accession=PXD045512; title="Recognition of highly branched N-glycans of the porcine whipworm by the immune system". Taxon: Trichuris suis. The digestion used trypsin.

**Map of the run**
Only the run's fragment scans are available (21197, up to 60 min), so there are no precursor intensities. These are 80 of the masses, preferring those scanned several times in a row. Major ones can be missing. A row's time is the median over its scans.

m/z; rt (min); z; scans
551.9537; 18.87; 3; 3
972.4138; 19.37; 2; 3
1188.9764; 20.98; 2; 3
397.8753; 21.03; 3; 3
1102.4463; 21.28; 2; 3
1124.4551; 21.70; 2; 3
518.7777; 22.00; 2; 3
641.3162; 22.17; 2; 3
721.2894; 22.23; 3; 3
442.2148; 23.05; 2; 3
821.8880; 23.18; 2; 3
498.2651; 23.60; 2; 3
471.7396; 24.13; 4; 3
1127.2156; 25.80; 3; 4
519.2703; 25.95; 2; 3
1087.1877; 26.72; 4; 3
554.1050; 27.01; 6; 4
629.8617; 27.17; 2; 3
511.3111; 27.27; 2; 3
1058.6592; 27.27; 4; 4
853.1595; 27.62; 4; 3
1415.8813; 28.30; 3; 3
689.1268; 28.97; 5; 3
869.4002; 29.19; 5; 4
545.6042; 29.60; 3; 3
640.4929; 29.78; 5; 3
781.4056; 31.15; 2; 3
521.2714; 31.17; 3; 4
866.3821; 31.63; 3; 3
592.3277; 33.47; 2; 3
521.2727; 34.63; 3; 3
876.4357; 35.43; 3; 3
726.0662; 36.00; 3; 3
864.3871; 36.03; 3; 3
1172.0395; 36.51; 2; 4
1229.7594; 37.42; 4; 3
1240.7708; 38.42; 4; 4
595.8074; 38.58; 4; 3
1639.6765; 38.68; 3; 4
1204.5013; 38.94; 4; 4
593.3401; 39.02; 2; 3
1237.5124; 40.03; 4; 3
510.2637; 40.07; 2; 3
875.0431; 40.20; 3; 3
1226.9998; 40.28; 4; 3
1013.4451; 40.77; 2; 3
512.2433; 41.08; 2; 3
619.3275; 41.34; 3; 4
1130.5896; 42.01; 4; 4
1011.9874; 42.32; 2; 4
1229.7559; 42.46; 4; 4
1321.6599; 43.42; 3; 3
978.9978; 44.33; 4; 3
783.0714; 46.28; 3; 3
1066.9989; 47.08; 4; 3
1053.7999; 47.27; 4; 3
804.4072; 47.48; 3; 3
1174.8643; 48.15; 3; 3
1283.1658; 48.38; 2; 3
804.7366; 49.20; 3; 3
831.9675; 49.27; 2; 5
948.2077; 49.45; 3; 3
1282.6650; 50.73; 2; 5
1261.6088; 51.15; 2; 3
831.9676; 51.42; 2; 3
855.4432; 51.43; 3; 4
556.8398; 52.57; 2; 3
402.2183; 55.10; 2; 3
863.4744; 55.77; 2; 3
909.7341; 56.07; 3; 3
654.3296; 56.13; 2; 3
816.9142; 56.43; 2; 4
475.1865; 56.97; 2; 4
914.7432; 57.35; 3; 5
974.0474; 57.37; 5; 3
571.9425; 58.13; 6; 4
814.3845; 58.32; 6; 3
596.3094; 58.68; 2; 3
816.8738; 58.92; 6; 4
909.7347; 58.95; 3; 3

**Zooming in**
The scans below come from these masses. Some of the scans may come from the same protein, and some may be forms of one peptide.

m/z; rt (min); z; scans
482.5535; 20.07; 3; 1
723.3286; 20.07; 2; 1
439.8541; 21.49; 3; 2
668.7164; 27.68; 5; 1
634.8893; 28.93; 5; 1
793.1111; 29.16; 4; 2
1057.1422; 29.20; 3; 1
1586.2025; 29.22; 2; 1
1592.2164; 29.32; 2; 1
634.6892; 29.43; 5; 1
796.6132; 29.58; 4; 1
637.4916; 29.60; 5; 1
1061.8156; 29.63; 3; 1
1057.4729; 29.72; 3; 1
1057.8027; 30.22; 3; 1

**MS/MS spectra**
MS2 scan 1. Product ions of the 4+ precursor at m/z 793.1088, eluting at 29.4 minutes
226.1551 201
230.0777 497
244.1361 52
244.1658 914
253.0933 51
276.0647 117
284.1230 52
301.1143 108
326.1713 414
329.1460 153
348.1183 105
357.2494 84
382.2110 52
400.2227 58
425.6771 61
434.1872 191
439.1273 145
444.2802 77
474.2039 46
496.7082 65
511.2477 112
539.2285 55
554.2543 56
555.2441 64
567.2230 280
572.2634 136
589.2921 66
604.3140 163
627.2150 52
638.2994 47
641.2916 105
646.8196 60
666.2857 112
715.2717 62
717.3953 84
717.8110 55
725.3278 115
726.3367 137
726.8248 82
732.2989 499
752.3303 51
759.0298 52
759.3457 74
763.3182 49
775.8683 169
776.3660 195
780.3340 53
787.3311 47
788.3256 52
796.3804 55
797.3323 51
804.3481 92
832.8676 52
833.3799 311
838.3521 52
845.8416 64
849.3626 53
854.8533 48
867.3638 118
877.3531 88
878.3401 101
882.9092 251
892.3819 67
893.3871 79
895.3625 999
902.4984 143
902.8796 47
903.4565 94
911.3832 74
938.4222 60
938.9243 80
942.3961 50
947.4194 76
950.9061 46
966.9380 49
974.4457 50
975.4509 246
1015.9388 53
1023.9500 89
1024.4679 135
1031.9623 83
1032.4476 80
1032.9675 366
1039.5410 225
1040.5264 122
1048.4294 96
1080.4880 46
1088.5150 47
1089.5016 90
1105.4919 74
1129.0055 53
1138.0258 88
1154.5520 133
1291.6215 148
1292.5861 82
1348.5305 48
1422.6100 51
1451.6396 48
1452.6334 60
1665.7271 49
Fragment ions: y2 +PK = 244.1658 | y3 +L = 357.2494 | y4 +S = 444.2802 | y5 +C[Carbamidomethyl] = 604.3140 | y6 +I = 717.3953 | y9 +HGQ = 1039.5410 | y10 +D = 1154.5520 | y11 +H = 1291.6215 | y12 +C[Carbamidomethyl] = 1451.6396 | y12^2+ = 726.3367 | y13^2+ +V = 775.8683 | y14 +D = 1665.7271 | y14^2+ = 833.3799 | y15^2+ +V = 882.9092 | y17^2+ +GQ = 975.4509 | y18^2+ +D = 1032.9675 | y19^2+ +L = 1089.5016 | y20^2+ +P = 1138.0258 | y20^3+ = 759.0298 | b2 +DN = 230.0777 | b3 +V = 329.1460 | b5 +KD = 572.2634 | b6 +C[Carbamidomethyl] = 732.2989 | b7 +Y = 895.3625 | b8^2+ +P = 496.7082 | b9 +L = 1105.4919 | y2-18 = 226.1551 | y12-17^2+ = 717.8110 | y16-17^2+ = 938.4222 | y17-17^2+ = 966.9380 | y18-18^2+ = 1023.9500 | y18-17^2+ = 1024.4679 | y19-18^2+ = 1080.4880 | y20-18^2+ = 1129.0055 | b5-18 = 554.2543 | b5-17 = 555.2441 | b6-17 = 715.2717 | b7-18 = 877.3531 | b7-17 = 878.3401 | a7 = 867.3638 | internal HD = 253.0933 | internal DC[Carbamidomethyl] = 276.0647 | internal DGQ = 301.1143 | internal PLD = 326.1713 | internal DC[Carbamidomethyl]Y = 439.1273 | internal VDVC[Carbamidomethyl] = 474.2039 | internal PLDGQ = 511.2477 | internal KDC[Carbamidomethyl]Y = 567.2230 | y13^2+ isotope = 776.3660 | y16-17^2+ isotope = 938.9243 | y12 isotope = 1452.6334
Sequences that fit:
1. DNVKDC[Carbamidomethyl]YPLDGQVDVC[Carbamidomethyl]HDHGQIC[Carbamidomethyl]SLPK (0.99)

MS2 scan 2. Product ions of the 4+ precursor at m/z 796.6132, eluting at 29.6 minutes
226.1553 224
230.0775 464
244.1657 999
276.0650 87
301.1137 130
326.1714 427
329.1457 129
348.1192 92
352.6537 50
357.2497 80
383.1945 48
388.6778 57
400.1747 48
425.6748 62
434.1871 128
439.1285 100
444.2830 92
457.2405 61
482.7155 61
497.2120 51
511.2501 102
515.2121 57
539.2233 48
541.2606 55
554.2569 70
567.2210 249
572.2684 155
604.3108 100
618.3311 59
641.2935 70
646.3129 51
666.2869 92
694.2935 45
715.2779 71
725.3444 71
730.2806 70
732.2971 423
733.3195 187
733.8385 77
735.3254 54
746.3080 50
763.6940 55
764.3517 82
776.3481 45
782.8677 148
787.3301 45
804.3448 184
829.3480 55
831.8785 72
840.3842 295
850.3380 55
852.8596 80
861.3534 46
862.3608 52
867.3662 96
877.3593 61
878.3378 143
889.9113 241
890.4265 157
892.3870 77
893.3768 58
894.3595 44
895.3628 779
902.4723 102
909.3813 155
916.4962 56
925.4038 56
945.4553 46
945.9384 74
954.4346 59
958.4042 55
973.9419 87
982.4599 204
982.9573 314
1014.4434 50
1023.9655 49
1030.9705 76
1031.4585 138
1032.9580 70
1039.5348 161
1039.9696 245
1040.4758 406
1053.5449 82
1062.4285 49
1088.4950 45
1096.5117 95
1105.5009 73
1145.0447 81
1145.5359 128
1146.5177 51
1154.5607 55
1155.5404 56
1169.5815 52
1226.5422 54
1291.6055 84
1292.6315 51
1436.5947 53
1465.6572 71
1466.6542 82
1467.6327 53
Against scan 1, this peptide measures about 14.02 Da heavier. Recurring here: that scan's b9, y2, y3, y4, y5, y9, y10 and y11. Shifted by that mass, divided by the ion's charge: scan 1's y12 to 1465.6572, y13^2+ to 782.8677, y14^2+ to 840.3842, y15^2+ to 889.9113, y17^2+ to 982.4599.
Fragment ions: y2 +PK = 244.1657 | y3 +L = 357.2497 | y4 +S = 444.2830 | y5 +C[Carbamidomethyl] = 604.3108 | y8 +GQI = 902.4723 | y9 +H = 1039.5348 | y10 +D = 1154.5607 | y11 +H = 1291.6055 | y11^2+ = 646.3129 | y12 +C[Propionamide] = 1465.6572 | y13^2+ +V = 782.8677 | y14^2+ +D = 840.3842 | y15^2+ +V = 889.9113 | y17^2+ +GQ = 982.4599 | y18^2+ +D = 1039.9696 | y19^2+ +L = 1096.5117 | y20^2+ +P = 1145.0447 | y20^3+ = 763.6940 | b2 +DN = 230.0775 | b3 +V = 329.1457 | b4 +K = 457.2405 | b5 +D = 572.2684 | b6 +C[Carbamidomethyl] = 732.2971 | b7 +Y = 895.3628 | b9 +PL = 1105.5009 | y2-18 = 226.1553 | y14-17^2+ = 831.8785 | y17-17^2+ = 973.9419 | y18-18^2+ = 1030.9705 | y18-17^2+ = 1031.4585 | b5-18 = 554.2569 | b6-17 = 715.2779 | b7-18 = 877.3593 | b7-17 = 878.3378 | b12-18^2+ = 694.2935 | a7 = 867.3662 | internal DC[Carbamidomethyl] = 276.0650 | internal DGQ = 301.1137 | internal PLD = 326.1714 | internal PLDG = 383.1945 | internal DC[Carbamidomethyl]Y = 439.1285 | internal PLDGQ = 511.2501 | internal KDC[Carbamidomethyl]Y = 567.2210 | y17^2+ isotope = 982.9573 | y18^2+ isotope = 1040.4758 | y12 isotope = 1466.6542
Sequences that fit:
1. DNVKDC[Carbamidomethyl]YPLDGQVDVC[Propionamide]HDHGQIC[Carbamidomethyl]SLPK (0.90)

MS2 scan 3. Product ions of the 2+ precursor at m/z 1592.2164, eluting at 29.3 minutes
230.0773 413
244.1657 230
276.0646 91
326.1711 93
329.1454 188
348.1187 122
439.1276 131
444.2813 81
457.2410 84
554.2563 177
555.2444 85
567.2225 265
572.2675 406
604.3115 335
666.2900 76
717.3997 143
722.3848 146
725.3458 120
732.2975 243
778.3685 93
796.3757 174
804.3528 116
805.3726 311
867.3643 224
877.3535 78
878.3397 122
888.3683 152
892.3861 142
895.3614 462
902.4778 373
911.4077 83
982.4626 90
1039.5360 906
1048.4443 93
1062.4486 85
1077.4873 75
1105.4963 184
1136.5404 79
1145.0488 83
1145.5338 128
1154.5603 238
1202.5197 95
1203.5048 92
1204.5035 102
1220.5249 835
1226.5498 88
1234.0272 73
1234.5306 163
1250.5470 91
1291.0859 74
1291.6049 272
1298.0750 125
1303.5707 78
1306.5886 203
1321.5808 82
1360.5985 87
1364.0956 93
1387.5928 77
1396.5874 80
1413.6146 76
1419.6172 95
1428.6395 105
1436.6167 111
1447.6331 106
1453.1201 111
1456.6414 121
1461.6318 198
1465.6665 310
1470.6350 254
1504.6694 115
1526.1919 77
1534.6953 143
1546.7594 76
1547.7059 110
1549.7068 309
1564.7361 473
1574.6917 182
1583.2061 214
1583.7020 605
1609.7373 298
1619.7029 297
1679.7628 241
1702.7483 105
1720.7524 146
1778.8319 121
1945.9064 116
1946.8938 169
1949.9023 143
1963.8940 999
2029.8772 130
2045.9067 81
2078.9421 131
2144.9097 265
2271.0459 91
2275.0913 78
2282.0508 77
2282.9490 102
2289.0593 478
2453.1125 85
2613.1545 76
Same neutral mass as scan 2, in a different charge state and at about the same time. Shared peaks include scan 2's y4, y5, y8, y9, y10, y12, y17^2+ and y20^2+.
Fragment ions: y2 +PK = 244.1657 | y4 +SL = 444.2813 | y5 +C[Carbamidomethyl] = 604.3115 | y6 +I = 717.3997 | y8 +GQ = 902.4778 | y9 +H = 1039.5360 | y10 +D = 1154.5603 | y12 +C[Propionamide]H = 1465.6665 | y13 +V = 1564.7361 | y14 +D = 1679.7628 | y15 +V = 1778.8319 | y17 +GQ = 1963.8940 | y17^2+ = 982.4626 | y18 +D = 2078.9421 | y20 +PL = 2289.0593 | y20^2+ = 1145.0488 | y22^2+ +C[Carbamidomethyl]Y = 1306.5886 | y23^2+ +D = 1364.0956 | y26^2+ +NVK = 1534.6953 | b2 +DN = 230.0773 | b3 +V = 329.1454 | b4 +K = 457.2410 | b5 +D = 572.2675 | b6 +C[Carbamidomethyl] = 732.2975 | b7 +Y = 895.3614 | b9 +PL = 1105.4963 | b10 +D = 1220.5249 | b13 +GQV = 1504.6694 | b14 +D = 1619.7029 | b17 +VC[Propionamide]H = 2029.8772 | b18 +D = 2144.9097 | b21^2+ +HGQ = 1234.0272 | b25^2+ = 1470.6350 | y10-18 = 1136.5404 | y13-17 = 1547.7059 | y17-18 = 1945.9064 | y17-17 = 1946.8938 | y20-18 = 2271.0459 | y22-17^2+ = 1298.0750 | y26-17^2+ = 1526.1919 | b5-18 = 554.2563 | b5-17 = 555.2444 | b7-18 = 877.3535 | b7-17 = 878.3397 | b10-18 = 1202.5197 | b10-17 = 1203.5048 | b12-18 = 1387.5928 | b25-18^2+ = 1461.6318 | a7 = 867.3643 | parent-18^2+ = 1583.2061 | parent-17^2+ = 1583.7020 | internal DC[Carbamidomethyl] = 276.0646 | internal PLD = 326.1711 | internal DC[Carbamidomethyl]Y = 439.1276 | internal KDC[Carbamidomethyl]Y = 567.2225 | b10-17 isotope = 1204.5035 | b21^2+ isotope = 1234.5306
Sequences that fit:
1. DNVKDC[Carbamidomethyl]YPLDGQVDVC[Propionamide]HDHGQIC[Carbamidomethyl]SLPK (0.75)

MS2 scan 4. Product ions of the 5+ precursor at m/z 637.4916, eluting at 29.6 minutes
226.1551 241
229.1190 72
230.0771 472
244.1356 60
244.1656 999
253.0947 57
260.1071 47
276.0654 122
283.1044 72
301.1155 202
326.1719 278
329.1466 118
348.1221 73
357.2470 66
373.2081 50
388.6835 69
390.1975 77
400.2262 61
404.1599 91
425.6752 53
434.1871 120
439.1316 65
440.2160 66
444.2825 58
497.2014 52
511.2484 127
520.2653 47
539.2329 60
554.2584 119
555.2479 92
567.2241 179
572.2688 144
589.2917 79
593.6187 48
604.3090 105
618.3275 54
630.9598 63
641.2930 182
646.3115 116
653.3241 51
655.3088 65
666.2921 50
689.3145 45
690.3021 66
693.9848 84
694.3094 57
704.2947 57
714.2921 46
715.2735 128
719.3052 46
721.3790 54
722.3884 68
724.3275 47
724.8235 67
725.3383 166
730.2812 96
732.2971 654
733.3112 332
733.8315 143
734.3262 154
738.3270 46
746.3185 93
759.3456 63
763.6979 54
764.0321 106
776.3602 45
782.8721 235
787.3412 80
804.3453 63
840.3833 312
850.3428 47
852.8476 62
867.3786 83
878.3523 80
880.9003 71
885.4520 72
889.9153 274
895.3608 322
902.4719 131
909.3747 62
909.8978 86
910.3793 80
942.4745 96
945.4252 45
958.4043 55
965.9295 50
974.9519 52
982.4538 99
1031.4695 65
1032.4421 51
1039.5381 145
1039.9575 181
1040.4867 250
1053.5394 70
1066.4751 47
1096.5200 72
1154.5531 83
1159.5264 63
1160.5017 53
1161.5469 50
Same neutral mass as scan 2, at another charge and at about the same time. Recurring here: that scan's y11^2+, y13^2+, y14^2+, y15^2+, y17^2+, y18^2+, y19^2+ and y20^3+.
Fragment ions: y2 +PK = 244.1656 | y3 +L = 357.2470 | y4 +S = 444.2825 | y5 +C[Carbamidomethyl] = 604.3090 | y8 +GQI = 902.4719 | y9 +H = 1039.5381 | y9^2+ = 520.2653 | y10 +D = 1154.5531 | y11^2+ +H = 646.3115 | y13^2+ +VC[Propionamide] = 782.8721 | y14^2+ +D = 840.3833 | y15^2+ +V = 889.9153 | y15^3+ = 593.6187 | y17^2+ +GQ = 982.4538 | y17^3+ = 655.3088 | y18^2+ +D = 1039.9575 | y19^2+ +L = 1096.5200 | y20^3+ +P = 763.6979 | b2 +DN = 230.0771 | b3 +V = 329.1466 | b5 +KD = 572.2688 | b6 +C[Carbamidomethyl] = 732.2971 | b7 +Y = 895.3608 | y2-18 = 226.1551 | y8-17 = 885.4520 | y12-18^2+ = 724.3275 | y12-17^2+ = 724.8235 | y15-18^2+ = 880.9003 | y16-17^2+ = 945.4252 | y18-17^2+ = 1031.4695 | b4-17 = 440.2160 | b5-18 = 554.2584 | b5-17 = 555.2479 | b6-18 = 714.2921 | b6-17 = 715.2735 | b7-17 = 878.3523 | b12-18^2+ = 694.3094 | internal LD = 229.1190 | internal HD = 253.0947 | internal DC[Carbamidomethyl] = 276.0654 | internal DGQ = 301.1155 | internal PLD = 326.1719 | internal KDC[Carbamidomethyl] = 404.1599 | internal PLDGQ = 511.2484 | internal KDC[Carbamidomethyl]Y = 567.2241 | y20^3+ isotope = 764.0321
Sequences that fit:
1. DNVKDC[Carbamidomethyl]YPLDGQVDVC[Propionamide]HDHGQIC[Carbamidomethyl]SLPK (0.75)

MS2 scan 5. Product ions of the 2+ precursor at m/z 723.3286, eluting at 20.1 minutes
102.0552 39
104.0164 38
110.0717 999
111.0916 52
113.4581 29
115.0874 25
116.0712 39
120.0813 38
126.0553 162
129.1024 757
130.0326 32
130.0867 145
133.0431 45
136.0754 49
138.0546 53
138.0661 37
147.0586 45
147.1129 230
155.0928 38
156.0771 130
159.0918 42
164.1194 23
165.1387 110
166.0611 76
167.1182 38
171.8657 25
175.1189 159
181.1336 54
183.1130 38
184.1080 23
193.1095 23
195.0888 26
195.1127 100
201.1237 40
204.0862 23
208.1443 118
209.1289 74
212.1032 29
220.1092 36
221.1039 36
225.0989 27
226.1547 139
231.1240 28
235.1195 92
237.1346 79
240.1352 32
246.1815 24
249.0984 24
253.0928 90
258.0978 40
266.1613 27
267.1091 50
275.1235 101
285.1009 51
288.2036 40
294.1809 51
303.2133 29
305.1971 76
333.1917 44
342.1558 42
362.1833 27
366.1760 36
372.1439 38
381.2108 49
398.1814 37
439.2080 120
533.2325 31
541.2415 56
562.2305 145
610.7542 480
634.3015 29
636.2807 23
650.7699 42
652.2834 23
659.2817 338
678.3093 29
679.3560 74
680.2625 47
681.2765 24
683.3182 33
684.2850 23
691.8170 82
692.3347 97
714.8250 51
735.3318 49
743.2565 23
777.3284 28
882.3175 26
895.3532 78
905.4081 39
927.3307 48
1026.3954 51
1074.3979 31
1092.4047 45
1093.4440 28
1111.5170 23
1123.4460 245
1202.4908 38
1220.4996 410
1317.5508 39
Fragment ions: y1 +K = 147.1129 | y2 +F = 294.1809 | y3 +S = 381.2108 | y4 +C[Carbamidomethyl] = 541.2415 | y5 +H = 678.3093 | y7 +C[Carbamidomethyl]G = 895.3532 | y8 +M = 1026.3954 | y9 +P = 1123.4460 | y9^2+ = 562.2305 | y10 +P = 1220.4996 | y10^2+ = 610.7542 | y11 +P = 1317.5508 | y11^2+ = 659.2817 | b2 +KP = 226.1547 | b8 = 905.4081 | y1-18 = 129.1024 | y1-17 = 130.0867 | y10-18 = 1202.4908 | y11-17^2+ = 650.7699 | b2-18 = 208.1443 | b2-17 = 209.1289 | b3-18 = 305.1971 | internal PP-28 = 167.1182 | internal GH = 195.0888 | internal PP = 195.1127 | internal PPMC[Carbamidomethyl]GH = 680.2625 | immonium H = 110.0717 | immonium F = 120.0813 | immonium C(cam) = 133.0431
Sequences that fit:
1. KPPPMC[Carbamidomethyl]GHC[Carbamidomethyl]SFK (0.99)

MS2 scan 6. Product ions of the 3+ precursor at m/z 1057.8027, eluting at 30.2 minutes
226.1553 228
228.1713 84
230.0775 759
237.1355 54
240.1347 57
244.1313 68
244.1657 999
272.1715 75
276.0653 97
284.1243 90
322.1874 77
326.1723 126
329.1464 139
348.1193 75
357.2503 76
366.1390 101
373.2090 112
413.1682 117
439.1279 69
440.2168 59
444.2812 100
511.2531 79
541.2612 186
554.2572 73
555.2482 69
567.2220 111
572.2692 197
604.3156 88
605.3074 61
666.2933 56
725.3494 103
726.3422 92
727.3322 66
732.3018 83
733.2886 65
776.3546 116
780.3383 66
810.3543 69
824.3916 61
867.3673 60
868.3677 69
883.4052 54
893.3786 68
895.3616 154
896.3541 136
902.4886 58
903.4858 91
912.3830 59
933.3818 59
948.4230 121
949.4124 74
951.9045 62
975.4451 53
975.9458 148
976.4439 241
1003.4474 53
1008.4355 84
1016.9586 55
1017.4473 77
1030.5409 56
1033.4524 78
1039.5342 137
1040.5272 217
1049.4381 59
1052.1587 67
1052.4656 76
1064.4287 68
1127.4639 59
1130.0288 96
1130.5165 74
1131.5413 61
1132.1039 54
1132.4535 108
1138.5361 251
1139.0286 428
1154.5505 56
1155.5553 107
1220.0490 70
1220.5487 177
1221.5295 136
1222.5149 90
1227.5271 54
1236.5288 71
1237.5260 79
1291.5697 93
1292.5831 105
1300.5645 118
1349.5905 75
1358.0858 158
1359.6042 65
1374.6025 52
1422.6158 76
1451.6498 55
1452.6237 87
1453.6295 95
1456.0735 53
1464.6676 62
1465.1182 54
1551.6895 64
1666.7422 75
Fragment ions: y2 +PK = 244.1657 | y3 +L = 357.2503 | y4 +S = 444.2812 | y5 +C[Carbamidomethyl] = 604.3156 | y9 = 1040.5272 | y10 +D = 1155.5553 | y11 +H = 1292.5831 | y12 +C[Carbamidomethyl] = 1452.6237 | y13 +V = 1551.6895 | y13^2+ = 776.3546 | y14 +D = 1666.7422 | y15^2+ +V = 883.4052 | y17^2+ +GQ = 975.9458 | y18^2+ +D = 1033.4524 | y20^2+ +PL = 1138.5361 | y21^2+ +Y = 1220.0490 | b2 +DN = 230.0775 | b3 +V = 329.1464 | b5 +KD = 572.2692 | b6 +C[Carbamidomethyl] = 732.3018 | b7 +Y = 895.3616 | b10 +PLD = 1220.5487 | b14^2+ = 810.3543 | b17^2+ +VC[Carbamidomethyl]H = 1008.4355 | b21^2+ = 1227.5271 | y2-18 = 226.1553 | y20-17^2+ = 1130.0288 | y22-17^2+ = 1291.5697 | b4-17 = 440.2168 | b5-18 = 554.2572 | b5-17 = 555.2482 | a7 = 867.3673 | internal VK = 228.1713 | internal KD = 244.1313 | internal DC[Carbamidomethyl] = 276.0653 | internal PLD = 326.1723 | internal DC[Carbamidomethyl]Y = 439.1279 | internal PLDGQ = 511.2531 | internal KDC[Carbamidomethyl]Y = 567.2220 | a7 isotope = 868.3677 | y17^2+ isotope = 976.4439 | y20^2+ isotope = 1139.0286 | y12 isotope = 1453.6295
Sequences that fit:
1. DNVKDC[Carbamidomethyl]YPLDGQVDVC[Carbamidomethyl]HDHGQ[Deamidated]IC[Carbamidomethyl]SLPK selected as M+1 (0.90)

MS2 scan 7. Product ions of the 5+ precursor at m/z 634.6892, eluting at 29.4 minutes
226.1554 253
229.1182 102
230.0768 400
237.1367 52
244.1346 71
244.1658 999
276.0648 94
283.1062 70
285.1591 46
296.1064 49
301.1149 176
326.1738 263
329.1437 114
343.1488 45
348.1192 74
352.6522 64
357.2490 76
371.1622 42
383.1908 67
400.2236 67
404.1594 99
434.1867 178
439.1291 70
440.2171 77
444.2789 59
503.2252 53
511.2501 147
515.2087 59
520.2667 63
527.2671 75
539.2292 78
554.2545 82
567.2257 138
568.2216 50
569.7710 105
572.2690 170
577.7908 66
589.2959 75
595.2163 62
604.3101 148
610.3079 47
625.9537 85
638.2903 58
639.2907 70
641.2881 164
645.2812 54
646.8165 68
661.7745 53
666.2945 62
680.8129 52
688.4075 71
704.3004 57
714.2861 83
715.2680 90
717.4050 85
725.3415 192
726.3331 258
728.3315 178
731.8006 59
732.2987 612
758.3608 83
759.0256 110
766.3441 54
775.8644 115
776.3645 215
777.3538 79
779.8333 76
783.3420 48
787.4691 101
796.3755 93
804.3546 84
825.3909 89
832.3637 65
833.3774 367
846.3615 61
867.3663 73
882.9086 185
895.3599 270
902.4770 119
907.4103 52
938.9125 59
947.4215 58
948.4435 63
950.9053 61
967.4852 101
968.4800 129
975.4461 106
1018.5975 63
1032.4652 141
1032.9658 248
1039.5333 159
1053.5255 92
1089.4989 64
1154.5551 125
Same neutral mass as scan 1, at another charge and at about the same time. The peaks in common include scan 1's y12^2+, y13^2+, y14^2+, y15^2+, y17^2+, y18^2+, y19^2+ and y20^3+.
Fragment ions: y2 +PK = 244.1658 | y3 +L = 357.2490 | y4 +S = 444.2789 | y5 +C[Carbamidomethyl] = 604.3101 | y6 +I = 717.4050 | y8 +GQ = 902.4770 | y9 +H = 1039.5333 | y9^2+ = 520.2667 | y10 +D = 1154.5551 | y10^2+ = 577.7908 | y12^2+ +C[Carbamidomethyl]H = 726.3331 | y13^2+ +V = 775.8644 | y14^2+ +D = 833.3774 | y15^2+ +V = 882.9086 | y17^2+ +GQ = 975.4461 | y18^2+ +D = 1032.9658 | y19^2+ +L = 1089.4989 | y20^3+ +P = 759.0256 | b2 +DN = 230.0768 | b3 +V = 329.1437 | b5 +KD = 572.2690 | b6 +C[Carbamidomethyl] = 732.2987 | b7 +Y = 895.3599 | y2-18 = 226.1554 | b4-17 = 440.2171 | b5-18 = 554.2545 | b6-18 = 714.2861 | b6-17 = 715.2680 | a6 = 704.3004 | a7 = 867.3663 | internal LD = 229.1182 | internal DC[Carbamidomethyl] = 276.0648 | internal DGQ = 301.1149 | internal PLDG = 383.1908 | internal KDC[Carbamidomethyl] = 404.1594 | internal DC[Carbamidomethyl]Y = 439.1291 | internal VKDC[Carbamidomethyl] = 503.2252 | internal PLDGQ = 511.2501 | internal KDC[Carbamidomethyl]Y = 567.2257
Sequences that fit:
1. DNVKDC[Carbamidomethyl]YPLDGQVDVC[Carbamidomethyl]HDHGQIC[Carbamidomethyl]SLPK (0.99)

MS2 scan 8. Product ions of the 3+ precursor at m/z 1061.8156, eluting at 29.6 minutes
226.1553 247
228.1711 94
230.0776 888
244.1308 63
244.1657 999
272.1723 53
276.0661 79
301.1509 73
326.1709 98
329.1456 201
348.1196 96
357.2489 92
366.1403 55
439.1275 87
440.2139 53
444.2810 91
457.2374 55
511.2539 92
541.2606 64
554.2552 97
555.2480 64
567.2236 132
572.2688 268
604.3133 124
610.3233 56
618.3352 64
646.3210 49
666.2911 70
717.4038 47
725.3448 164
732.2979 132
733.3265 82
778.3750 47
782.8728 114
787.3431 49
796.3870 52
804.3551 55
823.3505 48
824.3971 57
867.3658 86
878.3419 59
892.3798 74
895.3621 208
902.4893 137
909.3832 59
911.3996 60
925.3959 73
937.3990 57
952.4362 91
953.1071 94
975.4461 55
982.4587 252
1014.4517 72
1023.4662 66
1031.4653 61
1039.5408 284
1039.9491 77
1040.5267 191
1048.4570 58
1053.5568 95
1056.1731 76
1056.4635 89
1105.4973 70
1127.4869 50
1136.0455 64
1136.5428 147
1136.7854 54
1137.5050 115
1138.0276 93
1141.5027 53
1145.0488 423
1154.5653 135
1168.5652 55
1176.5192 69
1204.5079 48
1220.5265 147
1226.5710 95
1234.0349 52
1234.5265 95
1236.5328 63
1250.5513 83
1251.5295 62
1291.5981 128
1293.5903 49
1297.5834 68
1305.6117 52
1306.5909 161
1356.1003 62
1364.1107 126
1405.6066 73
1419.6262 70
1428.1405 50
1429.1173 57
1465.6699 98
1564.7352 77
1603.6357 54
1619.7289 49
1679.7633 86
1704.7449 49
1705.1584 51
The same neutral mass as scan 2, in a different charge state and at about the same time. Shared peaks include scan 2's y5, y9, y10, y11^2+, y12, y13^2+, y17^2+ and y20^2+.
Fragment ions: y2 +PK = 244.1657 | y3 +L = 357.2489 | y4 +S = 444.2810 | y5 +C[Carbamidomethyl] = 604.3133 | y6 +I = 717.4038 | y9 +HGQ = 1039.5408 | y10 +D = 1154.5653 | y11^2+ +H = 646.3210 | y12 +C[Propionamide] = 1465.6699 | y13 +V = 1564.7352 | y13^2+ = 782.8728 | y14 +D = 1679.7633 | y17^2+ +GQV = 982.4587 | y20^2+ +PLD = 1145.0488 | y21^2+ +Y = 1226.5710 | y22^2+ +C[Carbamidomethyl] = 1306.5909 | y23^2+ +D = 1364.1107 | y24^2+ +K = 1428.1405 | y24^3+ = 952.4362 | b2 +DN = 230.0776 | b3 +V = 329.1456 | b4 +K = 457.2374 | b5 +D = 572.2688 | b6 +C[Carbamidomethyl] = 732.2979 | b7 +Y = 895.3621 | b9 +PL = 1105.4973 | b10 +D = 1220.5265 | b12 +GQ = 1405.6066 | b21^2+ = 1234.0349 | y2-18 = 226.1553 | y10-18 = 1136.5428 | y18-17^2+ = 1031.4653 | y20-18^2+ = 1136.0455 | y22-18^2+ = 1297.5834 | y24-17^2+ = 1419.6262 | b4-17 = 440.2139 | b5-18 = 554.2552 | b5-17 = 555.2480 | b7-17 = 878.3419 | a3 = 301.1509 | a7 = 867.3658 | internal VK = 228.1711 | internal KD = 244.1308 | internal DC[Carbamidomethyl] = 276.0661 | internal PLD = 326.1709 | internal DC[Carbamidomethyl]Y = 439.1275 | internal PLDGQ = 511.2539 | internal KDC[Carbamidomethyl]Y = 567.2236 | internal PLDGQV = 610.3233 | b21^2+ isotope = 1234.5265
Sequences that fit:
1. DNVKDC[Carbamidomethyl]YPLDGQVDVC[Propionamide]HDHGQIC[Carbamidomethyl]SLPK (0.75)

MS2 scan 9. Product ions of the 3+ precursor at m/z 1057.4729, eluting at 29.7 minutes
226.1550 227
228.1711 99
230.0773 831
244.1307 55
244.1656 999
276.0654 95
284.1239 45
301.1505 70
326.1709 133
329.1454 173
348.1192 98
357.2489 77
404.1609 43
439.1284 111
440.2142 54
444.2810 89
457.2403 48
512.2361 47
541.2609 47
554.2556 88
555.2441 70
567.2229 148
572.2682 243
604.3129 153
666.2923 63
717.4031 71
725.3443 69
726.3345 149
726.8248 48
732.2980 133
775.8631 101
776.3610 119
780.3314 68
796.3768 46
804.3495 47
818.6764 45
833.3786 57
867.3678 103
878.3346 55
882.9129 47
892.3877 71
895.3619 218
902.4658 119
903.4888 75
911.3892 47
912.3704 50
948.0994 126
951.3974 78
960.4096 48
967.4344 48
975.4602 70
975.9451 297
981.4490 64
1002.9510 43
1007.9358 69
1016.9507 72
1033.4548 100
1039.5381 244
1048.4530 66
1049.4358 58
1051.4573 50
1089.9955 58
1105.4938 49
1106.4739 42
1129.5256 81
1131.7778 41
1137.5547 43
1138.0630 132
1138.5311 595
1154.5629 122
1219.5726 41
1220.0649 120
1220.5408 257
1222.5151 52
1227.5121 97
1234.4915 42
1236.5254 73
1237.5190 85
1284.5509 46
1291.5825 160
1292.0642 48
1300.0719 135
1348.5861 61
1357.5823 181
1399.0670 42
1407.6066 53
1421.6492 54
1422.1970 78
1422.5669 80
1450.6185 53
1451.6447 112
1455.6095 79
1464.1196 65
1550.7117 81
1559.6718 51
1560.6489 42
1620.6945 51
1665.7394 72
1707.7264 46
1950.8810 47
Against scan 7, the neutral mass is about 0.99 Da heavier. Shared peaks include scan 7's y6, y8, y9, y10, y12^2+, y13^2+, y14^2+ and y15^2+. Shifted by that mass, divided by the ion's charge: that scan's y17^2+ to 975.9451, y18^2+ to 1033.4548, y19^2+ to 1089.9955.
Fragment ions: y2 +PK = 244.1656 | y3 +L = 357.2489 | y4 +S = 444.2810 | y5 +C[Carbamidomethyl] = 604.3129 | y6 +I = 717.4031 | y8 +GQ = 902.4658 | y9 +H = 1039.5381 | y10 +D = 1154.5629 | y12 +C[Carbamidomethyl]H = 1451.6447 | y12^2+ = 726.3345 | y13 +V = 1550.7117 | y13^2+ = 775.8631 | y14 +D = 1665.7394 | y14^2+ = 833.3786 | y15^2+ +V = 882.9129 | y17 +GQ[Deamidated] = 1950.8810 | y17^2+ = 975.9451 | y18^2+ +D = 1033.4548 | y19^2+ +L = 1089.9955 | y20^2+ +P = 1138.5311 | y21^2+ +Y = 1220.0649 | y22^2+ +C[Carbamidomethyl] = 1300.0719 | y23^2+ +D = 1357.5823 | y24^2+ +K = 1421.6492 | b2 +DN = 230.0773 | b3 +V = 329.1454 | b4 +K = 457.2403 | b5 +D = 572.2682 | b6 +C[Carbamidomethyl] = 732.2980 | b7 +Y = 895.3619 | b9 +PL = 1105.4938 | b10 +D = 1220.5408 | b14 = 1620.6945 | b21^2+ = 1227.5121 | b25^2+ = 1464.1196 | y2-18 = 226.1550 | y10-17 = 1137.5547 | y17-17^2+ = 967.4344 | y20-18^2+ = 1129.5256 | y23-18^2+ = 1348.5861 | b4-17 = 440.2142 | b5-18 = 554.2556 | b5-17 = 555.2441 | b7-17 = 878.3346 | b24-17^2+ = 1399.0670 | b25-17^2+ = 1455.6095 | a3 = 301.1505 | a7 = 867.3678 | parent-18^3+ = 1051.4573 | internal VK = 228.1711 | internal KD = 244.1307 | internal DC[Carbamidomethyl] = 276.0654 | internal PLD = 326.1709 | internal KDC[Carbamidomethyl] = 404.1609 | internal DC[Carbamidomethyl]Y = 439.1284 | internal PLDGQ[Deamidated] = 512.2361 | internal KDC[Carbamidomethyl]Y = 567.2229 | y13^2+ isotope = 776.3610
Sequences that fit:
1. DNVKDC[Carbamidomethyl]YPLDGQ[Deamidated]VDVC[Carbamidomethyl]HDHGQIC[Carbamidomethyl]SLPK (0.95)

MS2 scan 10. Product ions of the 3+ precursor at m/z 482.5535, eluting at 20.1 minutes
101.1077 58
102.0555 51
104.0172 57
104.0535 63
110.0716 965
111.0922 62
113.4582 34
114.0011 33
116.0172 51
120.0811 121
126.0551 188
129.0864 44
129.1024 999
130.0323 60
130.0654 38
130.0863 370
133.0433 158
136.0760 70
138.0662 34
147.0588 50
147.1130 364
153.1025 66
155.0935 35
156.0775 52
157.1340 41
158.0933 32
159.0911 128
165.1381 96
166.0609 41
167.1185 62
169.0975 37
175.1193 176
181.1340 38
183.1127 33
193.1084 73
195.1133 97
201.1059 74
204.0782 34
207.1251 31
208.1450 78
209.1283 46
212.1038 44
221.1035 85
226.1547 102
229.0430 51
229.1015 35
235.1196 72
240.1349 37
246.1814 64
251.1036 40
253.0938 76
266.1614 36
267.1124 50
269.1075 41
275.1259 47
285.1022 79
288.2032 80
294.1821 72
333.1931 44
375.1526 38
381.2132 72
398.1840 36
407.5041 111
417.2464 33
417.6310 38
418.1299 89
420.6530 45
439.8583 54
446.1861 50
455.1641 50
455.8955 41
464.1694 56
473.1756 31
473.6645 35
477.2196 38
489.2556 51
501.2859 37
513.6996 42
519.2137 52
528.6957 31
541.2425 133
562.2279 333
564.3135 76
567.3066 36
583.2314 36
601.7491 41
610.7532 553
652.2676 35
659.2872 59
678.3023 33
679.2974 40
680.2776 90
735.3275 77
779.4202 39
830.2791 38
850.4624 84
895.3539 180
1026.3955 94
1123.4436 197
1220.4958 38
The same neutral mass as scan 5, at another charge and at about the same time. The peaks in common include that scan's y5, y7, y8, y9, y9^2+, y10, y10^2+ and y11^2+.
Fragment ions: y1 +K = 147.1130 | y2 +F = 294.1821 | y3 +S = 381.2132 | y4 +C[Carbamidomethyl] = 541.2425 | y5 +H = 678.3023 | y6 +G = 735.3275 | y7 +C[Carbamidomethyl] = 895.3539 | y8 +M = 1026.3955 | y8^2+ = 513.6996 | y9 +P = 1123.4436 | y9^2+ = 562.2279 | y9^3+ = 375.1526 | y10 +P = 1220.4958 | y10^2+ = 610.7532 | y10^3+ = 407.5041 | y11^2+ +P = 659.2872 | y11^3+ = 439.8583 | b2 +KP = 226.1547 | y1-18 = 129.1024 | y1-17 = 130.0863 | y10-18^2+ = 601.7491 | b2-18 = 208.1450 | b2-17 = 209.1283 | b3-18^2+ = 153.1025 | a1 = 101.1077 | internal PP-28 = 167.1185 | internal PP = 195.1133 | internal PM-28 = 201.1059 | internal PM = 229.1015 | immonium M = 104.0535 | immonium H = 110.0716 | immonium F = 120.0811 | immonium C(cam) = 133.0433
Sequences that fit:
1. KPPPMC[Carbamidomethyl]GHC[Carbamidomethyl]SFK (0.99)

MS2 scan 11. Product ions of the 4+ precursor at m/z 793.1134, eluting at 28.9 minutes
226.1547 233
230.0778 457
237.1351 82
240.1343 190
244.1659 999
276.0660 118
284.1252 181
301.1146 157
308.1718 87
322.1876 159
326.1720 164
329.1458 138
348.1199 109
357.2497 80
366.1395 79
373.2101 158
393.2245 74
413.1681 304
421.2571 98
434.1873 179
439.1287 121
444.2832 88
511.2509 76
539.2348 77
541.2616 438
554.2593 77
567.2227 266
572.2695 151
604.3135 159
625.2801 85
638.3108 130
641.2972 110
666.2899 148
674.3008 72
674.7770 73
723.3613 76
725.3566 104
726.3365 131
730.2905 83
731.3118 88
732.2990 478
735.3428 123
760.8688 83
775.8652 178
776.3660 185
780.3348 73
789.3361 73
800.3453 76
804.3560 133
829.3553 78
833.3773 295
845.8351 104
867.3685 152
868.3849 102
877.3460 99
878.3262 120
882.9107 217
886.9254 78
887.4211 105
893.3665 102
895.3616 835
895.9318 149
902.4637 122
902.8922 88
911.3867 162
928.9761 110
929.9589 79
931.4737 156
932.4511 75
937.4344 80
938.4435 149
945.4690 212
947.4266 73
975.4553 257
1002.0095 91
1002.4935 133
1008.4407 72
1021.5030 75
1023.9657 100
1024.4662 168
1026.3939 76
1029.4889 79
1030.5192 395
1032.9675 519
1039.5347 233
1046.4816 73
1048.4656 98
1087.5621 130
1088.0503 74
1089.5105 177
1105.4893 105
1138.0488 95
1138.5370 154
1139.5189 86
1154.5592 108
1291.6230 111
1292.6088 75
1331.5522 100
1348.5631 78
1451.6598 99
Same neutral mass as scan 7, at another charge. Shared peaks include scan 7's y10, y12^2+, y13^2+, y14^2+, y15^2+, y17^2+, y18^2+ and y19^2+.
Fragment ions: y2 +PK = 244.1659 | y3 +L = 357.2497 | y4 +S = 444.2832 | y5 +C[Carbamidomethyl] = 604.3135 | y9 = 1039.5347 | y10 +D = 1154.5592 | y11 +H = 1291.6230 | y12 +C[Carbamidomethyl] = 1451.6598 | y12^2+ = 726.3365 | y13^2+ +V = 775.8652 | y14^2+ +D = 833.3773 | y15^2+ +V = 882.9107 | y17^2+ +GQ = 975.4553 | y18^2+ +D = 1032.9675 | y19^2+ +L = 1089.5105 | b2 +DN = 230.0778 | b3 +V = 329.1458 | b5 +KD = 572.2695 | b6 +C[Carbamidomethyl] = 732.2990 | b7 +Y = 895.3616 | b9 +PL = 1105.4893 | b17^2+ = 1008.4407 | y2-18 = 226.1547 | y18-18^2+ = 1023.9657 | b5-18 = 554.2593 | b7-18 = 877.3460 | b7-17 = 878.3262 | a7 = 867.3685 | internal DC[Carbamidomethyl] = 276.0660 | internal DGQ = 301.1146 | internal PLD = 326.1720 | internal DC[Carbamidomethyl]Y = 439.1287 | internal PLDGQ = 511.2509 | internal KDC[Carbamidomethyl]Y = 567.2227 | y13^2+ isotope = 776.3660 | y18-18^2+ isotope = 1024.4662
Sequences that fit:
1. DNVKDC[Carbamidomethyl]YPLDGQVDVC[Carbamidomethyl]HDHGQIC[Carbamidomethyl]SLPK (0.90)

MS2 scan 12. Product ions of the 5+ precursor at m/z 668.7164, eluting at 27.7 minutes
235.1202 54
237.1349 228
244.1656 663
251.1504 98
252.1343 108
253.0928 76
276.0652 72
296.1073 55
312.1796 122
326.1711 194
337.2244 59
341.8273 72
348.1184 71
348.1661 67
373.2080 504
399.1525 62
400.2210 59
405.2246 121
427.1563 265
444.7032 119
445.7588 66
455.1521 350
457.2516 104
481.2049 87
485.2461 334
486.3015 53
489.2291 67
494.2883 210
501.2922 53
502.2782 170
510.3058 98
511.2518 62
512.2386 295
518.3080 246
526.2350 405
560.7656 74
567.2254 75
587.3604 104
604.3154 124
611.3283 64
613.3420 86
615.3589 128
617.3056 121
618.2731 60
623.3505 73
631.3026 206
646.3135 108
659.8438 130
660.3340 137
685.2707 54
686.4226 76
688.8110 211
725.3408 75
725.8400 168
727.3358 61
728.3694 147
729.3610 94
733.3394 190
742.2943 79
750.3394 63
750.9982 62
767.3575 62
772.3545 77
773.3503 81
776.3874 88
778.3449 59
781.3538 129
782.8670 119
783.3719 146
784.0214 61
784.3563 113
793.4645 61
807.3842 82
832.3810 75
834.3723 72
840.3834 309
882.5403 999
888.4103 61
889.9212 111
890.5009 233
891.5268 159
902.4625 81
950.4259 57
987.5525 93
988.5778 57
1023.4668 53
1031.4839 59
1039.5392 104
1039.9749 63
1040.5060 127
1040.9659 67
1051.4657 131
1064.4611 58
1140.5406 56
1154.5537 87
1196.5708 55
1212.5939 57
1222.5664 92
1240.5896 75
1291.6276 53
Relative to scan 2, the neutral mass is about 156.12 Da heavier. The peaks in common include that scan's y9, y10, y11, y11^2+, y13^2+, y14^2+, y15^2+ and y18^2+. Shifted by that mass: that scan's b6 to 888.4103 (b7 here), b7 to 1051.4657 (b8 here).
Fragment ions: y2 +PK = 244.1656 | y5 +C[Carbamidomethyl]SL = 604.3154 | y8 +GQI = 902.4625 | y9 +H = 1039.5392 | y10 +D = 1154.5537 | y11 +H = 1291.6276 | y11^2+ = 646.3135 | y12^2+ +C[Propionamide] = 733.3394 | y12^3+ = 489.2291 | y13^2+ +V = 782.8670 | y14^2+ +D = 840.3834 | y15^2+ +V = 889.9212 | y18^2+ +DGQ = 1039.9749 | y26^3+ = 1023.4668 | b4 = 485.2461 | b5 +K = 613.3420 | b6 +D = 728.3694 | b7 +C[Carbamidomethyl] = 888.4103 | b7^2+ = 444.7032 | b8 +Y = 1051.4657 | b8^2+ = 526.2350 | b10^2+ +PL = 631.3026 | b11^2+ +D = 688.8110 | b13^2+ +GQ = 781.3538 | b13-18^2+ = 772.3545 | a4 = 457.2516 | internal PLD = 326.1711 | internal PLDGQ = 511.2518 | internal KDC[Carbamidomethyl]Y = 567.2254 | y13^2+ isotope = 783.3719
Sequences that fit:
1. RDNVKDC[Carbamidomethyl]YPLDGQVDVC[Propionamide]HDHGQIC[Carbamidomethyl]SLPK (0.90)

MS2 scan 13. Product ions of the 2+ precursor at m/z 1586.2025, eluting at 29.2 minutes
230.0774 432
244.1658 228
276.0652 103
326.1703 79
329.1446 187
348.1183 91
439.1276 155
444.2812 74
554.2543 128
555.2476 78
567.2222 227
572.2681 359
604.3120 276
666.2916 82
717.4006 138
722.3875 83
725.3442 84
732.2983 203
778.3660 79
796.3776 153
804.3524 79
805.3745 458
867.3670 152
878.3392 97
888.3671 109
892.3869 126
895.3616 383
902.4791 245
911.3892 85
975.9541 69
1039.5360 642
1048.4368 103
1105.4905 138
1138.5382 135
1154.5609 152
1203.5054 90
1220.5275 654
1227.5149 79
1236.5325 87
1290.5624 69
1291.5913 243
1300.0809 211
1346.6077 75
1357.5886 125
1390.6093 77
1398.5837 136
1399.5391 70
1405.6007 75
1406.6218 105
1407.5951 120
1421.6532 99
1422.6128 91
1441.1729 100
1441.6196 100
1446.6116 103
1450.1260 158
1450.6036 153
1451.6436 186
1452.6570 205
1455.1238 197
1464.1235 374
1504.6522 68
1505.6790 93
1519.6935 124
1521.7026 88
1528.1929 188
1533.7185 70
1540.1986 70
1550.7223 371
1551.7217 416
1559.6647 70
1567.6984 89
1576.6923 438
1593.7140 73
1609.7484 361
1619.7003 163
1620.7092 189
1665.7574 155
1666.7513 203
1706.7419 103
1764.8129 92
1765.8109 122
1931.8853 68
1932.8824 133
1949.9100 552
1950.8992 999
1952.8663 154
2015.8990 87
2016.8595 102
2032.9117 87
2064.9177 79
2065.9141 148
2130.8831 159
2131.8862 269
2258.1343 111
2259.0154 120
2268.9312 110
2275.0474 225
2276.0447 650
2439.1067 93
Fragment ions: y2 +PK = 244.1658 | y4 +SL = 444.2812 | y5 +C[Carbamidomethyl] = 604.3120 | y6 +I = 717.4006 | y8 +GQ = 902.4791 | y9 +H = 1039.5360 | y10 +D = 1154.5609 | y12 +C[Carbamidomethyl]H = 1451.6436 | y13 +V = 1550.7223 | y14 +D = 1665.7574 | y15 +V = 1764.8129 | y17 +GQ[Deamidated] = 1950.8992 | y17^2+ = 975.9541 | y18 +D = 2065.9141 | y20 +PL = 2276.0447 | y20^2+ = 1138.5382 | y21 +Y = 2439.1067 | y22^2+ +C[Carbamidomethyl] = 1300.0809 | y23^2+ +D = 1357.5886 | y24^2+ +K = 1421.6532 | y26^2+ +NV = 1528.1929 | b2 +DN = 230.0774 | b3 +V = 329.1446 | b5 +KD = 572.2681 | b6 +C[Carbamidomethyl] = 732.2983 | b7 +Y = 895.3616 | b9 +PL = 1105.4905 | b10 +D = 1220.5275 | b13 +GQ[Deamidated]V = 1505.6790 | b14 +D = 1620.7092 | b17 +VC[Carbamidomethyl]H = 2016.8595 | b18 +D = 2131.8862 | b19 +H = 2268.9312 | b21^2+ +GQ = 1227.5149 | b24^2+ +IC[Carbamidomethyl]S = 1407.5951 | b25^2+ +L = 1464.1235 | y13-17 = 1533.7185 | y17-18 = 1932.8824 | y20-17 = 2259.0154 | y26-17^2+ = 1519.6935 | b5-18 = 554.2543 | b5-17 = 555.2476 | b7-17 = 878.3392 | b10-17 = 1203.5054 | b24-18^2+ = 1398.5837 | b25-18^2+ = 1455.1238 | a7 = 867.3670 | parent-18^2+ = 1576.6923 | internal DC[Carbamidomethyl] = 276.0652 | internal PLD = 326.1703 | internal DC[Carbamidomethyl]Y = 439.1276 | internal KDC[Carbamidomethyl]Y = 567.2222 | y12 isotope = 1452.6570 | y13 isotope = 1551.7217 | y14 isotope = 1666.7513 | y15 isotope = 1765.8109
Sequences that fit:
1. DNVKDC[Carbamidomethyl]YPLDGQ[Deamidated]VDVC[Carbamidomethyl]HDHGQIC[Carbamidomethyl]SLPK selected as M+1 (0.90)

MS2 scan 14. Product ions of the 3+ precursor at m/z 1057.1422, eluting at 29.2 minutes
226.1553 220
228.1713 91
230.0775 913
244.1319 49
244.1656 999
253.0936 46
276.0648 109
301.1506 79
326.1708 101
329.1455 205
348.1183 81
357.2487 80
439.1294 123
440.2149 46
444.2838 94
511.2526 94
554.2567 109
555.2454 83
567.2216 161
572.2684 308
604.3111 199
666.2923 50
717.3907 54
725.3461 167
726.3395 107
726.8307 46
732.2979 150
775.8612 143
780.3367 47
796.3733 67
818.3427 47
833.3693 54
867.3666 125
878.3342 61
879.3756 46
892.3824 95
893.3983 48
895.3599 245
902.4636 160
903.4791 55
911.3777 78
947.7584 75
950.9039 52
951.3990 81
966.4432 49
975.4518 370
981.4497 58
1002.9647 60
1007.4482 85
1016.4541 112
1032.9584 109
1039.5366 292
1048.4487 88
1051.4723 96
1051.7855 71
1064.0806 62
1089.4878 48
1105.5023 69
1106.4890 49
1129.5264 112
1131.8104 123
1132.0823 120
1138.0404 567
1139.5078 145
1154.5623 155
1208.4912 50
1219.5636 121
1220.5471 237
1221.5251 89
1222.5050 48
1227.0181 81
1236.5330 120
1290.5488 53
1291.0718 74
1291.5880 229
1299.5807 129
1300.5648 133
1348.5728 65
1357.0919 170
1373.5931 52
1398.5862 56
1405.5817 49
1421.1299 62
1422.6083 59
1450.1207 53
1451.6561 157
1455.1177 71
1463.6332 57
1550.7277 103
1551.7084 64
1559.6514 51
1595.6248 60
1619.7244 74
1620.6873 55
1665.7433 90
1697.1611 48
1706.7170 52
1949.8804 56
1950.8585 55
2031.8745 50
Same neutral mass as scan 1, at another charge and at about the same time. Shared peaks include that scan's y12^2+, y13^2+, y14, y14^2+, y17^2+, y18^2+, y19^2+ and y20^2+.
Fragment ions: y2 +PK = 244.1656 | y3 +L = 357.2487 | y4 +S = 444.2838 | y5 +C[Carbamidomethyl] = 604.3111 | y6 +I = 717.3907 | y8 +GQ = 902.4636 | y9 +H = 1039.5366 | y10 +D = 1154.5623 | y12 +C[Carbamidomethyl]H = 1451.6561 | y12^2+ = 726.3395 | y13 +V = 1550.7277 | y13^2+ = 775.8612 | y14 +D = 1665.7433 | y14^2+ = 833.3693 | y17 +GQV = 1949.8804 | y17^2+ = 975.4518 | y18^2+ +D = 1032.9584 | y19^2+ +L = 1089.4878 | y20^2+ +P = 1138.0404 | y21^2+ +Y = 1219.5636 | y22^2+ +C[Carbamidomethyl] = 1299.5807 | y23^2+ +D = 1357.0919 | y24^2+ +K = 1421.1299 | y24^3+ = 947.7584 | b2 +DN = 230.0775 | b3 +V = 329.1455 | b5 +KD = 572.2684 | b6 +C[Carbamidomethyl] = 732.2979 | b7 +Y = 895.3599 | b9 +PL = 1105.5023 | b10 +D = 1220.5471 | b12 +GQ = 1405.5817 | b14 +VD = 1619.7244 | b21^2+ = 1227.0181 | b25^2+ = 1463.6332 | y2-18 = 226.1553 | y17-18^2+ = 966.4432 | y20-17^2+ = 1129.5264 | y22-17^2+ = 1291.0718 | y23-17^2+ = 1348.5728 | b4-17 = 440.2149 | b5-18 = 554.2567 | b5-17 = 555.2454 | b7-17 = 878.3342 | b24-17^2+ = 1398.5862 | b25-17^2+ = 1455.1177 | a3 = 301.1506 | a7 = 867.3666 | parent-17^3+ = 1051.4723 | internal VK = 228.1713 | internal HD = 253.0936 | internal DC[Carbamidomethyl] = 276.0648 | internal PLD = 326.1708 | internal DC[Carbamidomethyl]Y = 439.1294 | internal PLDGQ = 511.2526 | internal KDC[Carbamidomethyl]Y = 567.2216
Sequences that fit:
1. DNVKDC[Carbamidomethyl]YPLDGQVDVC[Carbamidomethyl]HDHGQIC[Carbamidomethyl]SLPK (0.99)

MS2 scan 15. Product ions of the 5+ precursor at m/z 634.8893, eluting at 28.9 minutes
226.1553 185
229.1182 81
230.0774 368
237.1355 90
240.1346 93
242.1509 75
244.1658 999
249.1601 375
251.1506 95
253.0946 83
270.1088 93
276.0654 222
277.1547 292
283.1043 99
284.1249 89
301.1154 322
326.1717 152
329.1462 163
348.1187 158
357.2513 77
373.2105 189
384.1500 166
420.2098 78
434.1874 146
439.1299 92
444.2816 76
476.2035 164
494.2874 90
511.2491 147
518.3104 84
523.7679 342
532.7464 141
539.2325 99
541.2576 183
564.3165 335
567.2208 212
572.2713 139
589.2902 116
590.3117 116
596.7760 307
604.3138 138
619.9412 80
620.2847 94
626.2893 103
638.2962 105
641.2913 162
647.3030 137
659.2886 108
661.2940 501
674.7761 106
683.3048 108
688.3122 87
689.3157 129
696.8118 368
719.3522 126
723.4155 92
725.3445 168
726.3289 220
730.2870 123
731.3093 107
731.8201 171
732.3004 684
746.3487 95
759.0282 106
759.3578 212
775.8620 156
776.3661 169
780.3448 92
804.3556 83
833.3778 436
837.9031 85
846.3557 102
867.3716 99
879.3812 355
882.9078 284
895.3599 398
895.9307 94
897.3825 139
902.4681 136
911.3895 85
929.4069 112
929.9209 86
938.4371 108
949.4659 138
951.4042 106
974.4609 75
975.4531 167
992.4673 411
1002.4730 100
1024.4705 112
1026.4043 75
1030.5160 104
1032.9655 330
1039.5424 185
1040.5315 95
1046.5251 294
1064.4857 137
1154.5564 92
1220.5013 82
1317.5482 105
Fragment ions: y2 +PK = 244.1658 | y3 +L = 357.2513 | y4 +S = 444.2816 | y5 +C[Carbamidomethyl] = 604.3138 | y8 +GQI = 902.4681 | y9 +H = 1039.5424 | y10 +D = 1154.5564 | y12^2+ +C[Carbamidomethyl]H = 726.3289 | y13^2+ +V = 775.8620 | y14^2+ +D = 833.3778 | y15^2+ +V = 882.9078 | y17^2+ +GQ = 975.4531 | y18^2+ +D = 1032.9655 | y20^3+ +PL = 759.0282 | b2 +DN = 230.0774 | b3 +V = 329.1462 | b5 +KD = 572.2713 | b6 +C[Carbamidomethyl] = 732.3004 | b7 +Y = 895.3599 | y2-18 = 226.1553 | y16-17^2+ = 938.4371 | a7 = 867.3716 | internal DGQ = 301.1154 | internal PLD = 326.1717 | internal DC[Carbamidomethyl]Y = 439.1299 | internal PLDGQ = 511.2491 | internal KDC[Carbamidomethyl]Y = 567.2208 | y20^3+ isotope = 759.3578 | y13^2+ isotope = 776.3661
Sequences that fit:
1. DNVKDC[Carbamidomethyl]YPLDGQVDVC[Carbamidomethyl]HDHGQIC[Carbamidomethyl]SLPK selected as M+1 (0.99)

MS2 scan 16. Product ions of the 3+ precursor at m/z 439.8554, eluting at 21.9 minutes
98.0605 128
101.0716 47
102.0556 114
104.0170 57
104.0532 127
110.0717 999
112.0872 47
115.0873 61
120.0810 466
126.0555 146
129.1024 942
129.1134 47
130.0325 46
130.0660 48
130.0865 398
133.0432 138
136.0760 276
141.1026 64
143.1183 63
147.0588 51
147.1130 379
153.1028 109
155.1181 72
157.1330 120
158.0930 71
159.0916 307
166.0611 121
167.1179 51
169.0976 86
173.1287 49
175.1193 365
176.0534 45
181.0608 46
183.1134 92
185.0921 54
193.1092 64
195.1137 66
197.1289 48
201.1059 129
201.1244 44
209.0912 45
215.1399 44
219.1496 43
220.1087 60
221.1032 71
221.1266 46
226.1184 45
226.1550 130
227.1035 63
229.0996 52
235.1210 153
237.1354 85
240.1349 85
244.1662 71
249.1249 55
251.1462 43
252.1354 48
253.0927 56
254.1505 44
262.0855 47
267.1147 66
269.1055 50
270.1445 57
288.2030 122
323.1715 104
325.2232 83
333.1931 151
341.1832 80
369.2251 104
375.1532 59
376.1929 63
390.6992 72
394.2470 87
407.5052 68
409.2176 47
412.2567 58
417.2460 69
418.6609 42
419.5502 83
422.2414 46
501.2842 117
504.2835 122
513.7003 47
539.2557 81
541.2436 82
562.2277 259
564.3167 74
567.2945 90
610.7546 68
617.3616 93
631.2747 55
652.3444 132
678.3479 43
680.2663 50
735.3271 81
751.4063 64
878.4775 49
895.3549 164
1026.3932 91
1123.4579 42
Against scan 10, the neutral mass is about 128.09 Da lighter. Shared peaks include scan 10's y7, y8, y8^2+, y9, y9^2+, y9^3+, y10^2+ and y10^3+.
Fragment ions: y1 +K = 147.1130 | y4 +C[Carbamidomethyl]SF = 541.2436 | y6 +GH = 735.3271 | y7 +C[Carbamidomethyl] = 895.3549 | y8 +M = 1026.3932 | y8^2+ = 513.7003 | y9 +P = 1123.4579 | y9^2+ = 562.2277 | y9^3+ = 375.1532 | y10^2+ +P = 610.7546 | y10^3+ = 407.5052 | b2 +PP = 195.1137 | y1-18 = 129.1024 | y1-17 = 130.0865 | a2 = 167.1179 | internal PPMC[Carbamidomethyl]GH = 680.2663 | immonium M = 104.0532 | immonium H = 110.0717 | immonium F = 120.0810 | immonium C(cam) = 133.0432
Sequences that fit:
1. PPPMC[Carbamidomethyl]GHC[Carbamidomethyl]SFK (0.99)

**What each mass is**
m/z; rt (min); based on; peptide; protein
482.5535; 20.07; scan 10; KPPPMC[Carbamidomethyl]GHC[Carbamidomethyl]SFK; Uncharacterized protein (A0A085N0C9)
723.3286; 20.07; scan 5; KPPPMC[Carbamidomethyl]GHC[Carbamidomethyl]SFK; Uncharacterized protein (A0A085N0C9)
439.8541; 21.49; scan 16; PPPMC[Carbamidomethyl]GHC[Carbamidomethyl]SFK; Uncharacterized protein (A0A085N0C9)
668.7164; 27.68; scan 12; RDNVKDC[Carbamidomethyl]YPLDGQVDVC[Propionamide]HDHGQIC[Carbamidomethyl]SLPK; Uncharacterized protein (A0A085N0C9)
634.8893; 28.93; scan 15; DNVKDC[Carbamidomethyl]YPLDGQVDVC[Carbamidomethyl]HDHGQIC[Carbamidomethyl]SLPK selected as M+1; Uncharacterized protein (A0A085N0C9)
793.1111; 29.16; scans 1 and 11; DNVKDC[Carbamidomethyl]YPLDGQVDVC[Carbamidomethyl]HDHGQIC[Carbamidomethyl]SLPK; Uncharacterized protein (A0A085N0C9)
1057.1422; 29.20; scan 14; DNVKDC[Carbamidomethyl]YPLDGQVDVC[Carbamidomethyl]HDHGQIC[Carbamidomethyl]SLPK; Uncharacterized protein (A0A085N0C9)
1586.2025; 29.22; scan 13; DNVKDC[Carbamidomethyl]YPLDGQ[Deamidated]VDVC[Carbamidomethyl]HDHGQIC[Carbamidomethyl]SLPK selected as M+1; Uncharacterized protein (A0A085N0C9)
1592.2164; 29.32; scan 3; DNVKDC[Carbamidomethyl]YPLDGQVDVC[Propionamide]HDHGQIC[Carbamidomethyl]SLPK (uncertain); Uncharacterized protein (A0A085N0C9), if the peptide is right
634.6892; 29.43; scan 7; DNVKDC[Carbamidomethyl]YPLDGQVDVC[Carbamidomethyl]HDHGQIC[Carbamidomethyl]SLPK; Uncharacterized protein (A0A085N0C9)
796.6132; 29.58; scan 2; DNVKDC[Carbamidomethyl]YPLDGQVDVC[Propionamide]HDHGQIC[Carbamidomethyl]SLPK; Uncharacterized protein (A0A085N0C9)
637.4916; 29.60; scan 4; DNVKDC[Carbamidomethyl]YPLDGQVDVC[Propionamide]HDHGQIC[Carbamidomethyl]SLPK (uncertain); Uncharacterized protein (A0A085N0C9), if the peptide is right
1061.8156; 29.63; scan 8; DNVKDC[Carbamidomethyl]YPLDGQVDVC[Propionamide]HDHGQIC[Carbamidomethyl]SLPK (uncertain); Uncharacterized protein (A0A085N0C9), if the peptide is right
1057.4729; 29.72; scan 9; DNVKDC[Carbamidomethyl]YPLDGQ[Deamidated]VDVC[Carbamidomethyl]HDHGQIC[Carbamidomethyl]SLPK; Uncharacterized protein (A0A085N0C9)
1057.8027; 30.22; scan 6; DNVKDC[Carbamidomethyl]YPLDGQVDVC[Carbamidomethyl]HDHGQ[Deamidated]IC[Carbamidomethyl]SLPK selected as M+1; Uncharacterized protein (A0A085N0C9)

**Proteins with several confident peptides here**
- Scans 1, 2, 5, 6, 7, 9, 10, 11, 12, 13, 14, 15 and 16: 4 peptides of Uncharacterized protein (M514_10152, A0A085N0C9). These scans cover residues 74-85 and 91-118 of its 408 residues. Scans 3, 4 and 8 may belong here too.